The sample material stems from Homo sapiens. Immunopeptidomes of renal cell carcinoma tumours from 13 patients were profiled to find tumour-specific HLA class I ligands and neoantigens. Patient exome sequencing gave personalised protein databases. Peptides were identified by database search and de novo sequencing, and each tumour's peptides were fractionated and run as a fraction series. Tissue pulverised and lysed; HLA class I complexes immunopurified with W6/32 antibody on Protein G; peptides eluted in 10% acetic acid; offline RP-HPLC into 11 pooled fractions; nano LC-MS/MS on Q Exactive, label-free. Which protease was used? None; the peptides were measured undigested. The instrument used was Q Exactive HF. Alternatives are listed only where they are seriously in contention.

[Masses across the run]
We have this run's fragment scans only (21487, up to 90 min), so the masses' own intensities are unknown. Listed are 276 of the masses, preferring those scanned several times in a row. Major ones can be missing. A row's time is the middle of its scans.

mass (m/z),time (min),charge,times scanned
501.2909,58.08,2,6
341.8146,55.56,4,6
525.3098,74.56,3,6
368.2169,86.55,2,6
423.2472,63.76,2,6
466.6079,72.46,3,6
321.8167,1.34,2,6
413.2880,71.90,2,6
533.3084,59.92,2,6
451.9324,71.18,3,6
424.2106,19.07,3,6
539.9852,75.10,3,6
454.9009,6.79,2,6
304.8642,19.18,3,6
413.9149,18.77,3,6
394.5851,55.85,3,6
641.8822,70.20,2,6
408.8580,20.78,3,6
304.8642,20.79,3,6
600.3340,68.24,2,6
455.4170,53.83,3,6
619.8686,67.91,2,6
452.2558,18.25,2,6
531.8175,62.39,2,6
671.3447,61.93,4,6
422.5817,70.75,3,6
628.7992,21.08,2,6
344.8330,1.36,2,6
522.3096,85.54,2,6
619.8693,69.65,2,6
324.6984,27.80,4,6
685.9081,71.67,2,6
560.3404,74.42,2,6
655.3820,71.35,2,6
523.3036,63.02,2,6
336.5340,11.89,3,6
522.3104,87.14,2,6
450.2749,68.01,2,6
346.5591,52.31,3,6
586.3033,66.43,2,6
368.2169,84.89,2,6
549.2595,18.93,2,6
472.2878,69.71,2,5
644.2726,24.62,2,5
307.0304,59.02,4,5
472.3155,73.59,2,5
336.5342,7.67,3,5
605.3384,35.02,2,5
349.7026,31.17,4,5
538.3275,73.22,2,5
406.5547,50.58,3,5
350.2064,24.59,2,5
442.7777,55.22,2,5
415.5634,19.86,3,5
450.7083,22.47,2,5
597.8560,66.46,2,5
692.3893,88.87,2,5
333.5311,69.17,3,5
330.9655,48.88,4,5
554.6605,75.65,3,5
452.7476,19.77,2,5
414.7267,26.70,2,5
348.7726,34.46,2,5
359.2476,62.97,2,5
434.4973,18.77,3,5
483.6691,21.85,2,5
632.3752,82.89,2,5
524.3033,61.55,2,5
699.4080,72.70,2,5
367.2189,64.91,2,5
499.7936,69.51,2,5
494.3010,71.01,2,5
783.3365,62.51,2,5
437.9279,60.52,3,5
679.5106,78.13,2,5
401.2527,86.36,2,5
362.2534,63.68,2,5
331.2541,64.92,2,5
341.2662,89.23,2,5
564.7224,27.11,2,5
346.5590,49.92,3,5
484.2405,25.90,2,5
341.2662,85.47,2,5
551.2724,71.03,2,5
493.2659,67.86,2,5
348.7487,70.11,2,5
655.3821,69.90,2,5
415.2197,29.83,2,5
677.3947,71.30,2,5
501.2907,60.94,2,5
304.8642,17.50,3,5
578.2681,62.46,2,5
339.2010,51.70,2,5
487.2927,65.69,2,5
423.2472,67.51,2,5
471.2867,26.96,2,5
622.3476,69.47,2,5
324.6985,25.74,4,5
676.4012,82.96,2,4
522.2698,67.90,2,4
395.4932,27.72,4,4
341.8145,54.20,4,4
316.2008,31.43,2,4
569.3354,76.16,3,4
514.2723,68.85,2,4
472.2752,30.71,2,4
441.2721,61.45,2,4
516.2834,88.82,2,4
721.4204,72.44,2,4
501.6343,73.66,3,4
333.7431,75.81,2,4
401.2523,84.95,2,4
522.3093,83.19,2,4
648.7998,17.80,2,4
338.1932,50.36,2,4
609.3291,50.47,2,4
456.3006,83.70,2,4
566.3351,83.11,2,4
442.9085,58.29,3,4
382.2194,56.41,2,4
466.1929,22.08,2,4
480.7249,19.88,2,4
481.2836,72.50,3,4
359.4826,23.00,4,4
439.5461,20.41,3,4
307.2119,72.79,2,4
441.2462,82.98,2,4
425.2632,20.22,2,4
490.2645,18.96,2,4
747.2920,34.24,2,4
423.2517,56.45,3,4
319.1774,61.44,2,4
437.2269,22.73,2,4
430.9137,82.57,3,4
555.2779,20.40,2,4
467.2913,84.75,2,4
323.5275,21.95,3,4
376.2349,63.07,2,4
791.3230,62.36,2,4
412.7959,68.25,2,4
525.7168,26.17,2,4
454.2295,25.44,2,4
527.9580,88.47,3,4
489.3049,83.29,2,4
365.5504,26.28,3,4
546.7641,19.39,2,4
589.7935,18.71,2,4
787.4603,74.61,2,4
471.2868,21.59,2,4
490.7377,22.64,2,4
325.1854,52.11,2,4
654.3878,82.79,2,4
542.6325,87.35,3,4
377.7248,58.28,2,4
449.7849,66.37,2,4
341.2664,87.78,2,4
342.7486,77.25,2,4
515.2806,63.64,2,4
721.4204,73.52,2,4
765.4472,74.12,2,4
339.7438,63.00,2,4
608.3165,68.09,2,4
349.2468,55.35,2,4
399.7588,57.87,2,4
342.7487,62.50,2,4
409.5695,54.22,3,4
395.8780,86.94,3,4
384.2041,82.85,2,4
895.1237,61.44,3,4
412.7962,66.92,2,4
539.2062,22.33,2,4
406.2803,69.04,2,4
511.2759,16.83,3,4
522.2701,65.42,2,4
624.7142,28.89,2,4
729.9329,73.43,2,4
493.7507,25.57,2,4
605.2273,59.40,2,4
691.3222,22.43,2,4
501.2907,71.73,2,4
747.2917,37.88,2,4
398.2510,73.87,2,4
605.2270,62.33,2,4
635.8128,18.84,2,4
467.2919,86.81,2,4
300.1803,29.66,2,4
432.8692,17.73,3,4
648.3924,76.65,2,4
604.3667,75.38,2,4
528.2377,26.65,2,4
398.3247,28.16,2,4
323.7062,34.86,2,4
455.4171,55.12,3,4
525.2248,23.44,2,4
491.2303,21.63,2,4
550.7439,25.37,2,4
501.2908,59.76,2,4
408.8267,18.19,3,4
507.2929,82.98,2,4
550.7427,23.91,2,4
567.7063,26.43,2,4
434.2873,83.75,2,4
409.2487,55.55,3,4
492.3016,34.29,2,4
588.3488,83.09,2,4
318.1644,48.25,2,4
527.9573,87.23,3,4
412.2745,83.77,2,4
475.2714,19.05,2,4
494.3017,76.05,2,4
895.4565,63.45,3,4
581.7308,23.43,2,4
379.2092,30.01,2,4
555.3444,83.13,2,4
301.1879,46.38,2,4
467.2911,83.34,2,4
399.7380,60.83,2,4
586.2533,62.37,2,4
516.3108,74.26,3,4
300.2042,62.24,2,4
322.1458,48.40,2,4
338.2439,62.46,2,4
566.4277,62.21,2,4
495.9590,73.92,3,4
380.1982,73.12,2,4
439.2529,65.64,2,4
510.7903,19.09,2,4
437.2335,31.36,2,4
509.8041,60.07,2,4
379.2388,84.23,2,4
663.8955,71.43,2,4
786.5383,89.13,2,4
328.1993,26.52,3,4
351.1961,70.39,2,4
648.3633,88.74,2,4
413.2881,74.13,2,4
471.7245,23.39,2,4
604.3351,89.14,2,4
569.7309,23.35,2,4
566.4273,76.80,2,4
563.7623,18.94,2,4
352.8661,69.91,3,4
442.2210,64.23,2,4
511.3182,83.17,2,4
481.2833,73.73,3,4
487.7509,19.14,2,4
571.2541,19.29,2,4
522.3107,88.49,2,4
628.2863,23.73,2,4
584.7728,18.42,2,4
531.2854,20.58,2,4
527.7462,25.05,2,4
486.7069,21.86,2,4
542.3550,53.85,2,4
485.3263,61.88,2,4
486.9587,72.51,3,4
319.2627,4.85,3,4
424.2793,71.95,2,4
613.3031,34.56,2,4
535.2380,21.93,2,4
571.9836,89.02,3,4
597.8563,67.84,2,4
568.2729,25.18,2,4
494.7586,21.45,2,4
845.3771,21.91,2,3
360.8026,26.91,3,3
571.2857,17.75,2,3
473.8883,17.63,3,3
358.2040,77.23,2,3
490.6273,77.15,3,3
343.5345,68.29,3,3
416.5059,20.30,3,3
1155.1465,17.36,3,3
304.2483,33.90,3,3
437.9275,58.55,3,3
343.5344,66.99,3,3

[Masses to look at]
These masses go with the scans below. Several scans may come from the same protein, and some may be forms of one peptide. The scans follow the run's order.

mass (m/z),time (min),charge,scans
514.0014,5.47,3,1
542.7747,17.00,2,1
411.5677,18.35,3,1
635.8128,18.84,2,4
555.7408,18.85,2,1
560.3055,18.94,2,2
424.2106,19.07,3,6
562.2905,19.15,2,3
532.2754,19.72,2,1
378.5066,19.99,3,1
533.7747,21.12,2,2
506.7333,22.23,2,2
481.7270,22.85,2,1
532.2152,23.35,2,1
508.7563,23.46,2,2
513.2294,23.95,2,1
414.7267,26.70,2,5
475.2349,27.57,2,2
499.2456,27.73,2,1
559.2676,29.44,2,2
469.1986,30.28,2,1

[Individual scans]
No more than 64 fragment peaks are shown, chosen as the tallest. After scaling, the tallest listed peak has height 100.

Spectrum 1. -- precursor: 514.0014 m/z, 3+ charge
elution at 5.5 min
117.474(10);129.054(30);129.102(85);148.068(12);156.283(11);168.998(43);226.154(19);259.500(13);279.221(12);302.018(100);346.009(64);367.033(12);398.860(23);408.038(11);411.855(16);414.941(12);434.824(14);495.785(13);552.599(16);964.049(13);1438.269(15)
Proposed peptide: unknown

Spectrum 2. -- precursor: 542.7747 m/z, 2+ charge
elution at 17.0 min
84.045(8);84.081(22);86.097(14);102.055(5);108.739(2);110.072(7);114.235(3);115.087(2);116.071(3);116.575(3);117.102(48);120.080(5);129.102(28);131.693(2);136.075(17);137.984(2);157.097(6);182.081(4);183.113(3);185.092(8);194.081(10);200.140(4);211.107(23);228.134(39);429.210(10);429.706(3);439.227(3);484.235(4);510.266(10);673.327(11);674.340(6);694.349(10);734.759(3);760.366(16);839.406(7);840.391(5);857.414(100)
Proposed peptide: VQPSYATRY
Assignment confidence: high
Source protein: Prolyl hydroxylase EGLN3 (EGLN3, Q9H6Z9)
Interpreted peaks: 84.045 [imm Q-NH3]; 136.075 [imm Y]; 157.097 [int. PS-CO]; 182.081 [y1]; 185.092 [int. PS]; 200.140 [a2]; 211.107 [b2-NH3]; 228.134 [b2]; 429.210 [y7++]; 429.706 [y7++ iso1]; 439.227 [y3]; 484.235 [y8-H2O++]; 510.266 [y4]; 673.327 [y5]; 674.340 [y5 iso1]; 760.366 [y6]; 839.406 [y7-H2O]; 840.391 [y7-NH3]; 857.414 [y7]

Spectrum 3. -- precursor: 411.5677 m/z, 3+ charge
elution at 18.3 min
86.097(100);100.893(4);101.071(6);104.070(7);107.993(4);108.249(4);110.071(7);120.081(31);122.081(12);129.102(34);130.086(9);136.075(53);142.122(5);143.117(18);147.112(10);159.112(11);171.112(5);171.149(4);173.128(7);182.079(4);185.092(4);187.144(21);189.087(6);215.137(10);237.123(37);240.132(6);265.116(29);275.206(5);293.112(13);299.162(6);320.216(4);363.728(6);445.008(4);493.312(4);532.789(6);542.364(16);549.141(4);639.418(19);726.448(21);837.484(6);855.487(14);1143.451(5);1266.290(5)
Proposed peptide: ITYESPPGLKK
Assignment confidence: high
Source protein: Cytoplasmic dynein 2 heavy chain 1 (DYNC2H1, Q8NCM8)
Interpreted peaks: 86.097 [imm L/I]; 129.102 [y1-H2O]; 130.086 [y1-NH3]; 136.075 [imm Y]; 143.117 [int. GL-CO]; 147.112 [y1]; 171.112 [int. GL]; 185.092 [int. SP]; 187.144 [a2]; 215.137 [b2]; 237.123 [int. TY-CO]; 265.116 [int. TY]; 275.206 [y2]; 293.112 [int. YE]; 320.216 [y6++]; 363.728 [y7++]; 493.312 [int. PPGLK]; 542.364 [y5]; 639.418 [y6]; 726.448 [y7]; 837.484 [y8-H2O]; 855.487 [y8]

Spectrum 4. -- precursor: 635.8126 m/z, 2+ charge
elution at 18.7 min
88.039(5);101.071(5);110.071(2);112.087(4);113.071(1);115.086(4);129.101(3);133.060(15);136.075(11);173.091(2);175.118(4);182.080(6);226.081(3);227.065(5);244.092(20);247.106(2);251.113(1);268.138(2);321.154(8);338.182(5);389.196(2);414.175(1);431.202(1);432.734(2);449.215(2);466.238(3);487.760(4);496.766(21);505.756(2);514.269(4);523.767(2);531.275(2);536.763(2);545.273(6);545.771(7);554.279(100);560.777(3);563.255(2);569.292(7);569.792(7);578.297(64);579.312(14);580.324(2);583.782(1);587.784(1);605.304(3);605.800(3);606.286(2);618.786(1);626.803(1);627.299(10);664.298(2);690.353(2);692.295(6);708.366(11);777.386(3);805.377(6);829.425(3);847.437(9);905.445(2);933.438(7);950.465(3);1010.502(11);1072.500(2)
Proposed peptide: DQYRELQRY
Assignment confidence: high
Source protein: N-acetylneuraminate-9-phosphate synthase (NANS, Q9NR45)
Interpreted peaks: 88.039 [a1]; 101.071 [imm Q]; 112.087 [imm R-NH3]; 136.075 [imm Y]; 182.080 [y1]; 226.081 [b2-H2O]; 227.065 [b2-NH3]; 244.092 [b2]; 321.154 [y2-NH3]; 338.182 [y2]; 432.734 [y6++]; 449.215 [y3-NH3]; 466.238 [y3]; 505.756 [y7-NH3++]; 514.269 [y7++]; 536.763 [b8-NH3++]; 545.273 [b8++]; 545.771 [b8++ iso1]; 563.255 [b4]; 569.292 [y8-H2O++]; 569.792 [y8-H2O++ iso1]; 578.297 [y8++]; 626.803 [precursor-H2O++]; 627.299 [precursor-NH3++]; 664.298 [a5]; 690.353 [y5-H2O]; 692.295 [b5]; 708.366 [y5]; 777.386 [a6]; 805.377 [b6]; 847.437 [y6-NH3]; 905.445 [a7]; 933.438 [b7]; 1010.502 [y7-NH3]; 1072.500 [b8-NH3]

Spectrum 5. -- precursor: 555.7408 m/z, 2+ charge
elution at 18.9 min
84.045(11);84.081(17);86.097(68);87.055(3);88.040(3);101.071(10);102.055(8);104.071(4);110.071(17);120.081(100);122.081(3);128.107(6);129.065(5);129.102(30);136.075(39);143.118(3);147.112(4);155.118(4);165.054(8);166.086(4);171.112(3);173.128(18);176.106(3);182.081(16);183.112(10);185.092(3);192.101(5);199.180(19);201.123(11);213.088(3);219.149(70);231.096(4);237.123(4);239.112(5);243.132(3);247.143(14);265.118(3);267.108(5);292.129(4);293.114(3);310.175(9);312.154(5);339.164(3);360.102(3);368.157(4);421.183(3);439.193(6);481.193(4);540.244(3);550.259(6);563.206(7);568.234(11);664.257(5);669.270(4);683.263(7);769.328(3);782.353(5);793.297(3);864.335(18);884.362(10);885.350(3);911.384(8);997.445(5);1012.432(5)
Proposed peptide: FVAETHEDY
Assignment confidence: high
Source protein: Arf-GAP with SH3 domain, ANK repeat and PH domain-containing protein 2 (ASAP2, O43150)
Interpreted peaks: 84.045 [imm E-H2O]; 88.040 [imm D]; 102.055 [imm E]; 110.071 [imm H]; 120.081 [imm F]; 136.075 [imm Y]; 143.118 [int. VA-CO]; 171.112 [int. VA]; 182.081 [y1]; 213.088 [int. ET-H2O]; 219.149 [a2]; 231.096 [int. ET]; 239.112 [int. TH]; 247.143 [b2]; 267.108 [int. HE]; 368.157 [int. ETH]; 439.193 [int. AETH]; 563.206 [y4]; 664.257 [y5]; 793.297 [y6]; 864.335 [y7]; 911.384 [b8-H2O]

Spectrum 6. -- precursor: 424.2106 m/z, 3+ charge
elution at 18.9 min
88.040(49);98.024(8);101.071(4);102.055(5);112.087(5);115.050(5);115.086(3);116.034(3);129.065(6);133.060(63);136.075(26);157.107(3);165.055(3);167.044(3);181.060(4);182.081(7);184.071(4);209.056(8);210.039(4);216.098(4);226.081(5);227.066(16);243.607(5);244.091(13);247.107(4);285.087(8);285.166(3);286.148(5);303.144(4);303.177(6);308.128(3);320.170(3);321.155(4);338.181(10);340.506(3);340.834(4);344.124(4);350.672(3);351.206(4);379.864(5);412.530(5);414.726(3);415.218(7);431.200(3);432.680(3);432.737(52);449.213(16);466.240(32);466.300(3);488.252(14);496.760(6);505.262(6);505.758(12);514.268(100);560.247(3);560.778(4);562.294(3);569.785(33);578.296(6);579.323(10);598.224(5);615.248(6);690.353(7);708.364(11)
Same neutral mass as scan 4, at another charge and at about the same time. Shared peaks include that scan's b2, y1, y2, y3, y5, y6++, y7++ and y8++.
Proposed peptide: DQYRELQRY
Assignment confidence: high
Source protein: N-acetylneuraminate-9-phosphate synthase (NANS, Q9NR45)
Interpreted peaks: 88.040 [a1]; 101.071 [imm Q]; 102.055 [imm E]; 112.087 [imm R-NH3]; 136.075 [imm Y]; 182.081 [y1]; 216.098 [a2]; 226.081 [b2-H2O]; 227.066 [b2-NH3]; 244.091 [b2]; 285.166 [int. QR]; 286.148 [int. RE]; 320.170 [y2-H2O]; 321.155 [y2-NH3]; 338.181 [y2]; 432.737 [y6++]; 449.213 [y3-NH3]; 466.240 [y3]; 505.262 [y7-H2O++]; 505.758 [y7-NH3++]; 514.268 [y7++]; 562.294 [y4-NH3]; 569.785 [y8-NH3++]; 578.296 [y8++]; 579.323 [y4]; 690.353 [y5-H2O]; 708.364 [y5]

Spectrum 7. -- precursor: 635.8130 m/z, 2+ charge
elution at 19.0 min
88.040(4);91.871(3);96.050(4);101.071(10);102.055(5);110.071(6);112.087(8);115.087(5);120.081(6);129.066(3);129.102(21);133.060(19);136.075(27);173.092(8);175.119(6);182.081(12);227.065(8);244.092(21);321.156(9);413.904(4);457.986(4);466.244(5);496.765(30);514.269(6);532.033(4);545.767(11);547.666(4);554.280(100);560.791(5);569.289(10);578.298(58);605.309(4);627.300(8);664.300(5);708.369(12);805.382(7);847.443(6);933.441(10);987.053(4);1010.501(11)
The same precursor as scan 4 and at about the same time. Recurring here: that scan's b2, b6, b7, y1, y3, y5, y7++ and y8++.
Proposed peptide: DQYRELQRY
Assignment confidence: high
Source protein: N-acetylneuraminate-9-phosphate synthase (NANS, Q9NR45)
Interpreted peaks: 88.040 [a1]; 101.071 [imm Q]; 102.055 [imm E]; 112.087 [imm R-NH3]; 136.075 [imm Y]; 182.081 [y1]; 227.065 [b2-NH3]; 244.092 [b2]; 321.156 [y2-NH3]; 466.244 [y3]; 514.269 [y7++]; 569.289 [y8-H2O++]; 578.298 [y8++]; 627.300 [precursor-NH3++]; 708.369 [y5]; 805.382 [b6]; 847.443 [y6-NH3]; 933.441 [b7]; 1010.501 [y7-NH3]

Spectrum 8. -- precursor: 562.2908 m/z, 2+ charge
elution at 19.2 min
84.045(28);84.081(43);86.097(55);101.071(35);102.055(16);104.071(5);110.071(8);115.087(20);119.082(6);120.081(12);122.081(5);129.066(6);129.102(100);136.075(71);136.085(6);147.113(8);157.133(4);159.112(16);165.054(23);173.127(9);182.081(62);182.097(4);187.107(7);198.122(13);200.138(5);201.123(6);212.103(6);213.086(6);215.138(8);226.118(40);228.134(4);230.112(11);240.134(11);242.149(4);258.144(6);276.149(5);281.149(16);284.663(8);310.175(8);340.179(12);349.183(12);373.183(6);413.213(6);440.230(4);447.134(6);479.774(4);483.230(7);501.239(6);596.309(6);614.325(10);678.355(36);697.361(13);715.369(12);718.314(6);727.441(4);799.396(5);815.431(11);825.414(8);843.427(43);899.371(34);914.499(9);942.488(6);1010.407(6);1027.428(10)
Proposed peptide: ESRQITQVY
Assignment confidence: high
Source protein: Serine/threonine-protein phosphatase 2A catalytic subunit beta isoform (PPP2CB, P62714) (or a close relative)
Interpreted peaks: 84.045 [imm E-H2O]; 86.097 [imm L/I]; 101.071 [imm Q]; 102.055 [a1]; 136.075 [imm Y]; 182.081 [y1]; 281.149 [y2]; 349.183 [b6-H2O++]; 373.183 [b3]; 413.213 [b7-H2O++]; 483.230 [b4-H2O]; 501.239 [b4]; 596.309 [b5-H2O]; 614.325 [b5]; 697.361 [b6-H2O]; 715.369 [b6]; 815.431 [a7]; 825.414 [b7-H2O]; 843.427 [b7]; 914.499 [a8]; 942.488 [b8]

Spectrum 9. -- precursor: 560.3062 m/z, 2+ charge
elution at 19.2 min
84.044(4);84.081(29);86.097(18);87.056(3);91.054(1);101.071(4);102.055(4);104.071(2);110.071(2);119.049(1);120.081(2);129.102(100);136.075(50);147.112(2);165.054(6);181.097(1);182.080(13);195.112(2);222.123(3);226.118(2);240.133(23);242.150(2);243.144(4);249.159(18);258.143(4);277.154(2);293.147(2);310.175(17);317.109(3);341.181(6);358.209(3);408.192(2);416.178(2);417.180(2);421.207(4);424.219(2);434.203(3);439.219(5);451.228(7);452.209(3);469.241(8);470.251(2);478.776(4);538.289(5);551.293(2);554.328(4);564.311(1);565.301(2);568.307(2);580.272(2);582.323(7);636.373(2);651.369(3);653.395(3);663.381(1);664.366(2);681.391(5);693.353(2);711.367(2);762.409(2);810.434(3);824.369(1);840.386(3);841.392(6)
Proposed peptide: (pyro)-QTKQIVEKY
Assignment confidence: high
Source protein: Coagulation factor VIII (F8, P00451)
Interpreted peaks: 84.044 [a1]; 84.081 [imm K-NH3]; 86.097 [imm L/I]; 101.071 [imm Q]; 102.055 [imm E]; 136.075 [imm Y]; 182.080 [y1]; 226.118 [b4-H2O++]; 293.147 [y2-NH3]; 310.175 [y2]; 341.181 [b3]; 358.209 [int. TKQ]; 421.207 [y3-H2O]; 439.219 [y3]; 451.228 [b4-H2O]; 452.209 [b4-NH3]; 469.241 [b4]; 470.251 [b4 iso1]; 538.289 [y4]; 554.328 [a5]; 564.311 [b5-H2O]; 565.301 [b5-NH3]; 582.323 [b5]; 651.369 [y5]; 653.395 [a6]; 663.381 [b6-H2O]; 664.366 [b6-NH3]; 681.391 [b6]; 810.434 [b7]

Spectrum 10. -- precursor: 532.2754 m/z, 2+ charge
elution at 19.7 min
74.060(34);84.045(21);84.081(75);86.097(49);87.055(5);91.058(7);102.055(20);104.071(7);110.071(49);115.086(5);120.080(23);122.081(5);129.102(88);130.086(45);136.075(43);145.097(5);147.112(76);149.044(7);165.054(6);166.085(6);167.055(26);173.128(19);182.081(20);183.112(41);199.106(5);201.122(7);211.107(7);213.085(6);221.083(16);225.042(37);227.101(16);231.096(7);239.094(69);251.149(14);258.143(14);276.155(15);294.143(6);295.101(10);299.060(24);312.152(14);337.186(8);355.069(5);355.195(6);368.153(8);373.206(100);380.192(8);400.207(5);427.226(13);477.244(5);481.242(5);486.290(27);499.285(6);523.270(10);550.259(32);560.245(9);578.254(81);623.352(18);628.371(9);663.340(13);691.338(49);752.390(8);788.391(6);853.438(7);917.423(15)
Proposed peptide: (pyro)-QVTEHLPEK
Assignment confidence: high
Source protein: Complex I assembly factor TIMMDC1, mitochondrial (TIMMDC1, Q9NPL8)
Interpreted peaks: 74.060 [imm T]; 84.045 [a1]; 84.081 [imm K-NH3]; 86.097 [imm L/I]; 102.055 [imm E]; 110.071 [imm H]; 129.102 [y1-H2O]; 130.086 [y1-NH3]; 147.112 [y1]; 173.128 [int. VT-CO]; 183.112 [a2]; 199.106 [int. PE-CO]; 201.122 [int. VT]; 211.107 [b2]; 213.085 [int. TE-H2O]; 227.101 [int. PE]; 231.096 [int. TE]; 251.149 [int. HL]; 258.143 [y2-H2O]; 276.155 [y2]; 294.143 [b3-H2O]; 312.152 [b3]; 355.195 [y3-H2O]; 368.153 [int. TEH]; 373.206 [y3]; 380.192 [int. EHL]; 427.226 [y7++]; 477.244 [int. EHLP]; 481.242 [int. TEHL]; 486.290 [y4]; 523.270 [precursor-H2O++]; 550.259 [a5]; 560.245 [b5-H2O]; 578.254 [b5]; 623.352 [y5]; 663.340 [a6]; 691.338 [b6]; 752.390 [y6]; 788.391 [b7]; 853.438 [y7]

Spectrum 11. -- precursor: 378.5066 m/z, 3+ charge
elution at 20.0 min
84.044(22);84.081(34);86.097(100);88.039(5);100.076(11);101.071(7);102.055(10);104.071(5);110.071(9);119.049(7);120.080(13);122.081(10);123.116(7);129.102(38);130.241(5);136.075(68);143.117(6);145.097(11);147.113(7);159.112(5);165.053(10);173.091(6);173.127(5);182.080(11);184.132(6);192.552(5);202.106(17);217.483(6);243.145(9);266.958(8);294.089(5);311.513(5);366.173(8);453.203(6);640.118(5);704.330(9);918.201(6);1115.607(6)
Proposed peptide: unassigned

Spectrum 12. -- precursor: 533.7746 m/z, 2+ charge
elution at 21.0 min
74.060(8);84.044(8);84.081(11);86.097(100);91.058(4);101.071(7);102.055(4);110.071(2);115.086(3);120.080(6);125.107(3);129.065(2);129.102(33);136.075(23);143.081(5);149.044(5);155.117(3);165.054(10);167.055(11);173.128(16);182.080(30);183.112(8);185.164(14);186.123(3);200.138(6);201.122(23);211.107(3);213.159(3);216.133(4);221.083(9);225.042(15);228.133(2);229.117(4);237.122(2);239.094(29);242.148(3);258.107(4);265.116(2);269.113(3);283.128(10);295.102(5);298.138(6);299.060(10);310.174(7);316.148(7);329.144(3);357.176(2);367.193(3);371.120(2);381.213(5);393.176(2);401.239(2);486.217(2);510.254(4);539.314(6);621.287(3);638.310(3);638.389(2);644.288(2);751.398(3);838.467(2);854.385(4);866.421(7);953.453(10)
Proposed peptide: LSDLQEAKY
Assignment confidence: high
Source protein: Coagulation factor VIII (F8, P00451)
Interpreted peaks: 84.044 [imm E-H2O]; 84.081 [imm K-NH3]; 86.097 [imm L/I]; 101.071 [imm Q]; 102.055 [imm E]; 136.075 [imm Y]; 173.128 [a2]; 182.080 [y1]; 183.112 [b2-H2O]; 200.138 [int. AK]; 201.122 [b2]; 229.117 [int. DL]; 242.148 [int. LQ]; 258.107 [int. QE]; 298.138 [b3-H2O]; 310.174 [y2]; 316.148 [b3]; 329.144 [int. QEA]; 357.176 [int. DLQ]; 367.193 [y6-H2O++]; 381.213 [y3]; 486.217 [int. DLQE]; 510.254 [y4]; 621.287 [y5-NH3]; 638.310 [y5]; 751.398 [y6]; 866.421 [y7]; 953.453 [y8]

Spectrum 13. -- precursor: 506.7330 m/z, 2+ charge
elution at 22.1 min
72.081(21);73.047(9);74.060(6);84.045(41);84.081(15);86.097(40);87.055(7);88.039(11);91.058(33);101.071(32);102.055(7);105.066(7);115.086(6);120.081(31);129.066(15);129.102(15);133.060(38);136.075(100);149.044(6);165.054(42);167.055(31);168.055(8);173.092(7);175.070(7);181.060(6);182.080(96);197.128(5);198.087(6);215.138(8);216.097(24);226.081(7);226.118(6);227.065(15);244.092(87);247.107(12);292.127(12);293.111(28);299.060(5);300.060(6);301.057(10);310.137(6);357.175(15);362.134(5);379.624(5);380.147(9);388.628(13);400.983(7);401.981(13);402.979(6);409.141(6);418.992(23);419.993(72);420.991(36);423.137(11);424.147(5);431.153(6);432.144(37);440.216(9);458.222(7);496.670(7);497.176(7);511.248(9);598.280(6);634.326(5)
Proposed peptide: DQITASSQY
Assignment confidence: high
Source protein: Neuropilin-1 (NRP1, O14786)
Interpreted peaks: 74.060 [imm T]; 84.045 [imm Q-NH3]; 86.097 [imm L/I]; 88.039 [a1]; 101.071 [imm Q]; 136.075 [imm Y]; 182.080 [y1]; 216.097 [a2]; 226.081 [b2-H2O]; 227.065 [b2-NH3]; 244.092 [b2]; 292.127 [y2-H2O]; 293.111 [y2-NH3]; 310.137 [y2]; 357.175 [b3]; 380.147 [y3-NH3]; 440.216 [b4-H2O]; 458.222 [b4]; 511.248 [b5-H2O]; 598.280 [b6-H2O]

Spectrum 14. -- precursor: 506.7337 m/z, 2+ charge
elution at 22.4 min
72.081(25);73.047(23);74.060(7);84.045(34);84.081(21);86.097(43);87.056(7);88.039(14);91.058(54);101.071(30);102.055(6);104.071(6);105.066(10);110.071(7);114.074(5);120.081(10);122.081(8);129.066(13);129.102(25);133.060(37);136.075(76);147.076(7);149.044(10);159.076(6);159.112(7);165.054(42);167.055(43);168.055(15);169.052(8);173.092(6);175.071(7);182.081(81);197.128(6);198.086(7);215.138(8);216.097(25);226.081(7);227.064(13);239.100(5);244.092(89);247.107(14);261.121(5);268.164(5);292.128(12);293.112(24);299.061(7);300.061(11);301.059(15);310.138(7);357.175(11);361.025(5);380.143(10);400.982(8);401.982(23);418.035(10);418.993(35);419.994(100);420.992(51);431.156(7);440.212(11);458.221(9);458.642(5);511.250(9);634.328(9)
The same precursor as scan 13 and at about the same time. Shared peaks include that scan's b2, b3, b4, y1 and y2.
Proposed peptide: DQITASSQY
Assignment confidence: high
Source protein: Neuropilin-1 (NRP1, O14786)
Interpreted peaks: 74.060 [imm T]; 84.045 [imm Q-NH3]; 86.097 [imm L/I]; 88.039 [a1]; 101.071 [imm Q]; 136.075 [imm Y]; 182.081 [y1]; 216.097 [a2]; 226.081 [b2-H2O]; 227.064 [b2-NH3]; 244.092 [b2]; 292.128 [y2-H2O]; 293.112 [y2-NH3]; 310.138 [y2]; 357.175 [b3]; 380.143 [y3-NH3]; 440.212 [b4-H2O]; 458.221 [b4]; 511.250 [b5-H2O]

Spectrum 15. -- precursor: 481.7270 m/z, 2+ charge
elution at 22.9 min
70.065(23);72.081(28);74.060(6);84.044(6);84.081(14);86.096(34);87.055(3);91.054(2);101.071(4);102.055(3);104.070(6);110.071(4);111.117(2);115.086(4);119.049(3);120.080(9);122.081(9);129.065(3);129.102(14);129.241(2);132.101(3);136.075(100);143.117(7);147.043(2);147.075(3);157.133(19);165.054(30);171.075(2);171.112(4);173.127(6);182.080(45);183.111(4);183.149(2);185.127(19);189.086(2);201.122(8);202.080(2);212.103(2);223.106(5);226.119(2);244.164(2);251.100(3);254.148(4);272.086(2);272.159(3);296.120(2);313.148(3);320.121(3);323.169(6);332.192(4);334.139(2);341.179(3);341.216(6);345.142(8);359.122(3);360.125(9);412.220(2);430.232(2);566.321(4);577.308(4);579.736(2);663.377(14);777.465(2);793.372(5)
Proposed peptide: VTAASTSYY
Assignment confidence: high
Source protein: RNA-binding protein 4 (RBM4, Q9BWF3)
Interpreted peaks: 72.081 [imm V]; 74.060 [imm T]; 136.075 [imm Y]; 173.127 [a2]; 182.080 [y1]; 183.111 [b2-H2O]; 201.122 [b2]; 244.164 [a3]; 254.148 [b3-H2O]; 272.159 [b3]; 345.142 [y2]; 412.220 [b5-H2O]; 430.232 [b5]

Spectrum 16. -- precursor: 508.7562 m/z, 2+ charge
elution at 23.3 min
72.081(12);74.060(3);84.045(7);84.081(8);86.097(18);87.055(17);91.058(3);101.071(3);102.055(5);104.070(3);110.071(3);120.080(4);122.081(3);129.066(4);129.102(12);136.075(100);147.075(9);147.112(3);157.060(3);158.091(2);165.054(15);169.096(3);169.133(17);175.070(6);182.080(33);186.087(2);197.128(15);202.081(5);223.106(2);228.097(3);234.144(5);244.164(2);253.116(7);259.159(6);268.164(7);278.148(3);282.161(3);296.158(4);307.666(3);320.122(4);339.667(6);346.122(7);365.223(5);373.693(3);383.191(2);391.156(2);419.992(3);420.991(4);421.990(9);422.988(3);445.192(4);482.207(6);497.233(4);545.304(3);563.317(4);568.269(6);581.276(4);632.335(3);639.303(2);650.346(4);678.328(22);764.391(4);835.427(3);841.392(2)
Proposed peptide: PVAPPTSNAY
Assignment confidence: high
Source protein: Protein transport protein Sec31A (SEC31A, O94979)
Interpreted peaks: 72.081 [imm V]; 74.060 [imm T]; 87.055 [imm N]; 136.075 [imm Y]; 158.091 [int. NA-CO]; 169.096 [int. AP]; 169.133 [a2]; 182.080 [y1]; 186.087 [int. NA]; 197.128 [b2]; 202.081 [int. SN]; 253.116 [y2]; 268.164 [b3]; 278.148 [int. PPT-H2O]; 296.158 [int. PPT]; 365.223 [int. VAPP]; 383.191 [int. PPTS]; 497.233 [int. PPTSN]; 545.304 [b6-H2O]; 563.317 [b6]; 568.269 [int. PPTSNA]; 632.335 [b7-H2O]; 650.346 [b7]; 764.391 [b8]; 835.427 [b9]

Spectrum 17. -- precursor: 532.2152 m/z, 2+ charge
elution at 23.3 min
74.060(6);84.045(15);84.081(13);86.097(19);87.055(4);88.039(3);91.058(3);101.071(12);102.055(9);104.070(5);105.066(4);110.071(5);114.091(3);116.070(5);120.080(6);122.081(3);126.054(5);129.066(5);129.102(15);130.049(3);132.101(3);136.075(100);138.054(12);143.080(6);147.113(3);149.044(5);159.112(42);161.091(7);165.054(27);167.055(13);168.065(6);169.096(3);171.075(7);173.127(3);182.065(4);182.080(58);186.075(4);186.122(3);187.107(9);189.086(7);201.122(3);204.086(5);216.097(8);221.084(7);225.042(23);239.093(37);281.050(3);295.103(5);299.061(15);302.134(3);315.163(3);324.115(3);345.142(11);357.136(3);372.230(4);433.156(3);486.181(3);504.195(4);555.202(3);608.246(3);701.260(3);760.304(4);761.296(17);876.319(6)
Proposed peptide: STEDASQYY
Assignment confidence: high
Source protein: Tyrosine-protein phosphatase non-receptor type 3 (PTPN3, P26045)
Interpreted peaks: 74.060 [imm T]; 84.045 [imm E-H2O]; 88.039 [imm D]; 101.071 [imm Q]; 102.055 [imm E]; 136.075 [imm Y]; 161.091 [a2]; 171.075 [b2-H2O]; 182.080 [y1]; 189.086 [b2]; 345.142 [y2]; 433.156 [b4]; 486.181 [b5-H2O]; 504.195 [b5]; 701.260 [b7-H2O]

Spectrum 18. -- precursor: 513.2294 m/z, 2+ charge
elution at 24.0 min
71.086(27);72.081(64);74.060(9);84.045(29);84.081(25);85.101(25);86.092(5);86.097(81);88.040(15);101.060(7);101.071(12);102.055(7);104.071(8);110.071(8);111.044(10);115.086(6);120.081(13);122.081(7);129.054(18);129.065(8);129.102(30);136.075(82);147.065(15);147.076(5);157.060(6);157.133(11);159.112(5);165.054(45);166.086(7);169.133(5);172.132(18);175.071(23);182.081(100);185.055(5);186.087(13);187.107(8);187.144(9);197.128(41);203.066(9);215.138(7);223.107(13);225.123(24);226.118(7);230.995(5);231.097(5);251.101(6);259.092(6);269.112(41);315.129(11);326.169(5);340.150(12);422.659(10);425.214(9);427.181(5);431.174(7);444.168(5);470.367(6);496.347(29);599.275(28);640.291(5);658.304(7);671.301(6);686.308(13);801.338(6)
Proposed peptide: (pyro)-QLDSSSSRY
Assignment confidence: high
Source protein: Conserved oligomeric Golgi complex subunit 1 (COG1, Q8WTW3)
Interpreted peaks: 84.045 [a1]; 86.097 [imm L/I]; 88.040 [imm D]; 101.071 [imm Q]; 136.075 [imm Y]; 182.081 [y1]; 197.128 [a2]; 225.123 [b2]; 340.150 [b3]; 425.214 [y3]; 427.181 [b4]; 599.275 [y5]; 686.308 [y6]; 801.338 [y7]

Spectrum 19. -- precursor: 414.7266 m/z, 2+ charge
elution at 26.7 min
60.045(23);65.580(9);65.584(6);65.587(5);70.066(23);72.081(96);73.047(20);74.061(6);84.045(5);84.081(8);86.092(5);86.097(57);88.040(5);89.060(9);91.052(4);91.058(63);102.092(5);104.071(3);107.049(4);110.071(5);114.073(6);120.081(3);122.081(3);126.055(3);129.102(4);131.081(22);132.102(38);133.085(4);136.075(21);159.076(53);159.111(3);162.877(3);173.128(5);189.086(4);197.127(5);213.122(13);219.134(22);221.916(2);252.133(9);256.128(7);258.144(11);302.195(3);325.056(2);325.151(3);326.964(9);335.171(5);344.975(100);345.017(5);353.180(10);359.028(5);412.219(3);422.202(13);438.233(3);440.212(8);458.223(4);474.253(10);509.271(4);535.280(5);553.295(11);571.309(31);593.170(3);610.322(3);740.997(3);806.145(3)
Proposed peptide: SAVPPGTSL
Assignment confidence: high
Source protein: MICAL-like protein 2 (MICALL2, Q8IY33)
Interpreted peaks: 60.045 [a1]; 70.066 [imm P]; 72.081 [imm V]; 74.061 [imm T]; 86.097 [imm L/I]; 131.081 [a2]; 132.102 [y1]; 159.076 [b2]; 189.086 [int. TS]; 197.127 [int. VP]; 219.134 [y2]; 252.133 [int. PPG]; 256.128 [int. PGT]; 258.144 [b3]; 353.180 [int. PPGT]; 440.212 [int. PPGTS]; 474.253 [y5]; 509.271 [b6]; 553.295 [y6-H2O]; 571.309 [y6]; 610.322 [b7]

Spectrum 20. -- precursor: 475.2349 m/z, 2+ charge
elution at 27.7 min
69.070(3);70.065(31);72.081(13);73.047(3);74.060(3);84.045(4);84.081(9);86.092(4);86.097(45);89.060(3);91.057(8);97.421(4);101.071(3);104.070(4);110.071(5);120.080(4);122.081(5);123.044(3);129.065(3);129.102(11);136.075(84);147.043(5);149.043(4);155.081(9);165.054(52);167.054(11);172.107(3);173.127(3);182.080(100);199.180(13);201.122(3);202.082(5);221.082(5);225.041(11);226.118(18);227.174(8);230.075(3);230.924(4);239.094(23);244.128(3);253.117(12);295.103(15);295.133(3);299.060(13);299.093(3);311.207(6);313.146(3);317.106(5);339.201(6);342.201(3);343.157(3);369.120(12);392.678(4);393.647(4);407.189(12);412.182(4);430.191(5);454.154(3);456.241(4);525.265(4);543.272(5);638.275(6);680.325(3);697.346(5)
Proposed peptide: ILDNSPGAY
Assignment confidence: high
Source protein: CTD nuclear envelope phosphatase 1 (CTDNEP1, O95476)
Interpreted peaks: 70.065 [imm P]; 86.097 [imm L/I]; 101.071 [int. GA-CO]; 129.065 [int. GA]; 136.075 [imm Y]; 155.081 [int. PG]; 182.080 [y1]; 199.180 [a2]; 202.082 [int. NS]; 226.118 [int. PGA]; 227.174 [b2]; 230.075 [int. DN]; 253.117 [y2]; 299.093 [int. DNS-H2O]; 313.146 [int. SPGA]; 317.106 [int. DNS]; 342.201 [b3]; 343.157 [int. LDN]; 407.189 [y4]; 430.191 [int. LDNS]; 456.241 [b4]; 525.265 [b5-H2O]; 543.272 [b5]; 680.325 [b7-NH3]; 697.346 [b7]

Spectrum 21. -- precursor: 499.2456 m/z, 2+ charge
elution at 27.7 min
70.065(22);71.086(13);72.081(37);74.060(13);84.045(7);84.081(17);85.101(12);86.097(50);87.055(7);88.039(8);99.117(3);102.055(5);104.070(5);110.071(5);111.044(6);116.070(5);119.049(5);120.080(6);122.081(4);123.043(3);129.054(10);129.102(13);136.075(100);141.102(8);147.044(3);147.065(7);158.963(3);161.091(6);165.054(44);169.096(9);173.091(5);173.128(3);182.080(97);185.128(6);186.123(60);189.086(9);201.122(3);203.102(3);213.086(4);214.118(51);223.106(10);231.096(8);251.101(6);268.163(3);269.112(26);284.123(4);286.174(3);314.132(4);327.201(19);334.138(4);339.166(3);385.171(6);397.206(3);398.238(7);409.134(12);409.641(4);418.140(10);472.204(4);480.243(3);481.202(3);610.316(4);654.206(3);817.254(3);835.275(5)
Proposed peptide: NVIATETSY
Assignment confidence: high
Source protein: Desmoglein-2 (DSG2, Q14126)
Interpreted peaks: 72.081 [imm V]; 74.060 [imm T]; 84.045 [imm E-H2O]; 86.097 [imm L/I]; 87.055 [a1]; 102.055 [imm E]; 136.075 [imm Y]; 161.091 [int. TS-CO]; 173.091 [int. AT]; 182.080 [y1]; 185.128 [int. IA]; 186.123 [a2]; 189.086 [int. TS]; 203.102 [int. TE-CO]; 213.086 [int. TE-H2O]; 214.118 [b2]; 231.096 [int. TE]; 251.101 [y2-H2O]; 268.163 [int. IAT-H2O]; 269.112 [y2]; 286.174 [int. IAT]; 327.201 [b3]; 398.238 [b4]; 610.316 [b6-H2O]

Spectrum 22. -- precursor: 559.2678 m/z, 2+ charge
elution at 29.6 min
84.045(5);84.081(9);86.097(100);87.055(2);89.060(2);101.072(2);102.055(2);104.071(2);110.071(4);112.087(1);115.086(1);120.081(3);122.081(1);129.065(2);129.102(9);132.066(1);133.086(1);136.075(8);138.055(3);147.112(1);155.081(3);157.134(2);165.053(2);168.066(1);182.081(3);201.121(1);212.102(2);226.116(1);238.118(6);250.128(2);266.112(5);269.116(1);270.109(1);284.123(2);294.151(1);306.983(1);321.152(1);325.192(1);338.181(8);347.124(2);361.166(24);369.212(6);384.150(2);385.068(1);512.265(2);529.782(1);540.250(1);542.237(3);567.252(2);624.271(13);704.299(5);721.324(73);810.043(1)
Proposed peptide: (pyro)-QTALPGNDRY
Assignment confidence: high
Source protein: Ubiquitin carboxyl-terminal hydrolase 25 (USP25, Q9UHP3)
Interpreted peaks: 84.045 [a1]; 86.097 [imm L/I]; 87.055 [imm N]; 101.072 [imm Q]; 112.087 [imm R-NH3]; 136.075 [imm Y]; 155.081 [int. PG]; 182.081 [y1]; 266.112 [b3-H2O]; 284.123 [b3]; 321.152 [y2-NH3]; 338.181 [y2]; 361.166 [y6++]; 384.150 [int. PGND]; 540.250 [int. PGNDR]; 567.252 [y4]; 624.271 [y5]; 704.299 [y6-NH3]; 721.324 [y6]

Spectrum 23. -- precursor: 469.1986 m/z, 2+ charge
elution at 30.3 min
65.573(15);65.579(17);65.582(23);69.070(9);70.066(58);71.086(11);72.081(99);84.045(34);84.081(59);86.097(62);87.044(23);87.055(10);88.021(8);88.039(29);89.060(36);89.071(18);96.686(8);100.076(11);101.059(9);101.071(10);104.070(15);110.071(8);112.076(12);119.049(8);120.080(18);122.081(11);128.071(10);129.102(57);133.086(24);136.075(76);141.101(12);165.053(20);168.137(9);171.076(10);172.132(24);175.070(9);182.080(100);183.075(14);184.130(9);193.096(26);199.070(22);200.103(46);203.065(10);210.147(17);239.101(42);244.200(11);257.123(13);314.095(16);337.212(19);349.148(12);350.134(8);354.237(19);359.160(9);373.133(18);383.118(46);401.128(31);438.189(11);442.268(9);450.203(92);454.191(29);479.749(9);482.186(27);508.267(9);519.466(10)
Proposed peptide: (pyro)-QSDSVAQGY
Assignment confidence: high
Source protein: Isocitrate dehydrogenase [NADP] cytoplasmic (IDH1, O75874)
Interpreted peaks: 72.081 [imm V]; 84.045 [a1]; 88.039 [imm D]; 101.071 [imm Q]; 136.075 [imm Y]; 171.076 [a2]; 182.080 [y1]; 199.070 [b2]; 239.101 [y2]; 257.123 [int. AQG]; 314.095 [b3]; 349.148 [y3-H2O]; 350.134 [y3-NH3]; 373.133 [a4]; 383.118 [b4-H2O]; 401.128 [b4]; 482.186 [b5-H2O]

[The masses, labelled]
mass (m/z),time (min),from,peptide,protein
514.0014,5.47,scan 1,no label,-
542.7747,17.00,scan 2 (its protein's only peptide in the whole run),VQPSYATRY,EGLN3 (rests on one peptide)
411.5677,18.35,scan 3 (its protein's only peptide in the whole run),ITYESPPGLKK,DYNC2H1 (rests on one peptide)
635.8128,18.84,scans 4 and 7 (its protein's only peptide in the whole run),DQYRELQRY,NANS (rests on one peptide)
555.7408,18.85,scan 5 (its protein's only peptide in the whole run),FVAETHEDY,ASAP2 (rests on one peptide)
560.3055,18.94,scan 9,(pyro)-QTKQIVEKY,F8
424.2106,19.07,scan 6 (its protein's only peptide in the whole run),DQYRELQRY,NANS (rests on one peptide)
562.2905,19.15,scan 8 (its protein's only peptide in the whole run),ESRQITQVY,PPP2CB (or a close relative) (rests on one peptide)
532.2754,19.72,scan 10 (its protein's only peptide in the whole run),(pyro)-QVTEHLPEK,TIMMDC1 (rests on one peptide)
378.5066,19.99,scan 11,no label,-
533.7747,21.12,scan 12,LSDLQEAKY,F8
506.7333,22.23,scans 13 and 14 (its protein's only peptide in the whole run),DQITASSQY,NRP1 (rests on one peptide)
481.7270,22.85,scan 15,VTAASTSYY,RBM4
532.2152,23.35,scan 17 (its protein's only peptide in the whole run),STEDASQYY,PTPN3 (rests on one peptide)
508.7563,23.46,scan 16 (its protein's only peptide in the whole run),PVAPPTSNAY,SEC31A (rests on one peptide)
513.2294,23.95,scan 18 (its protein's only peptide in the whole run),(pyro)-QLDSSSSRY,COG1 (rests on one peptide)
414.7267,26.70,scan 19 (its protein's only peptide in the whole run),SAVPPGTSL,MICALL2 (rests on one peptide)
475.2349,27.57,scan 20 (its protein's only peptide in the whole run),ILDNSPGAY,CTDNEP1 (rests on one peptide)
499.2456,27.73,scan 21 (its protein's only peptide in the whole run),NVIATETSY,DSG2 (rests on one peptide)
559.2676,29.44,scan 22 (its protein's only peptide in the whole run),(pyro)-QTALPGNDRY,USP25 (rests on one peptide)
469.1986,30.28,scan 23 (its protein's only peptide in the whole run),(pyro)-QSDSVAQGY,IDH1 (rests on one peptide)

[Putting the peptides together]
- Scans 9 and 12: 2 peptides of Coagulation factor VIII (F8, P00451). These scans cover residues 824-832 and 1302-1310 of its 2351 residues.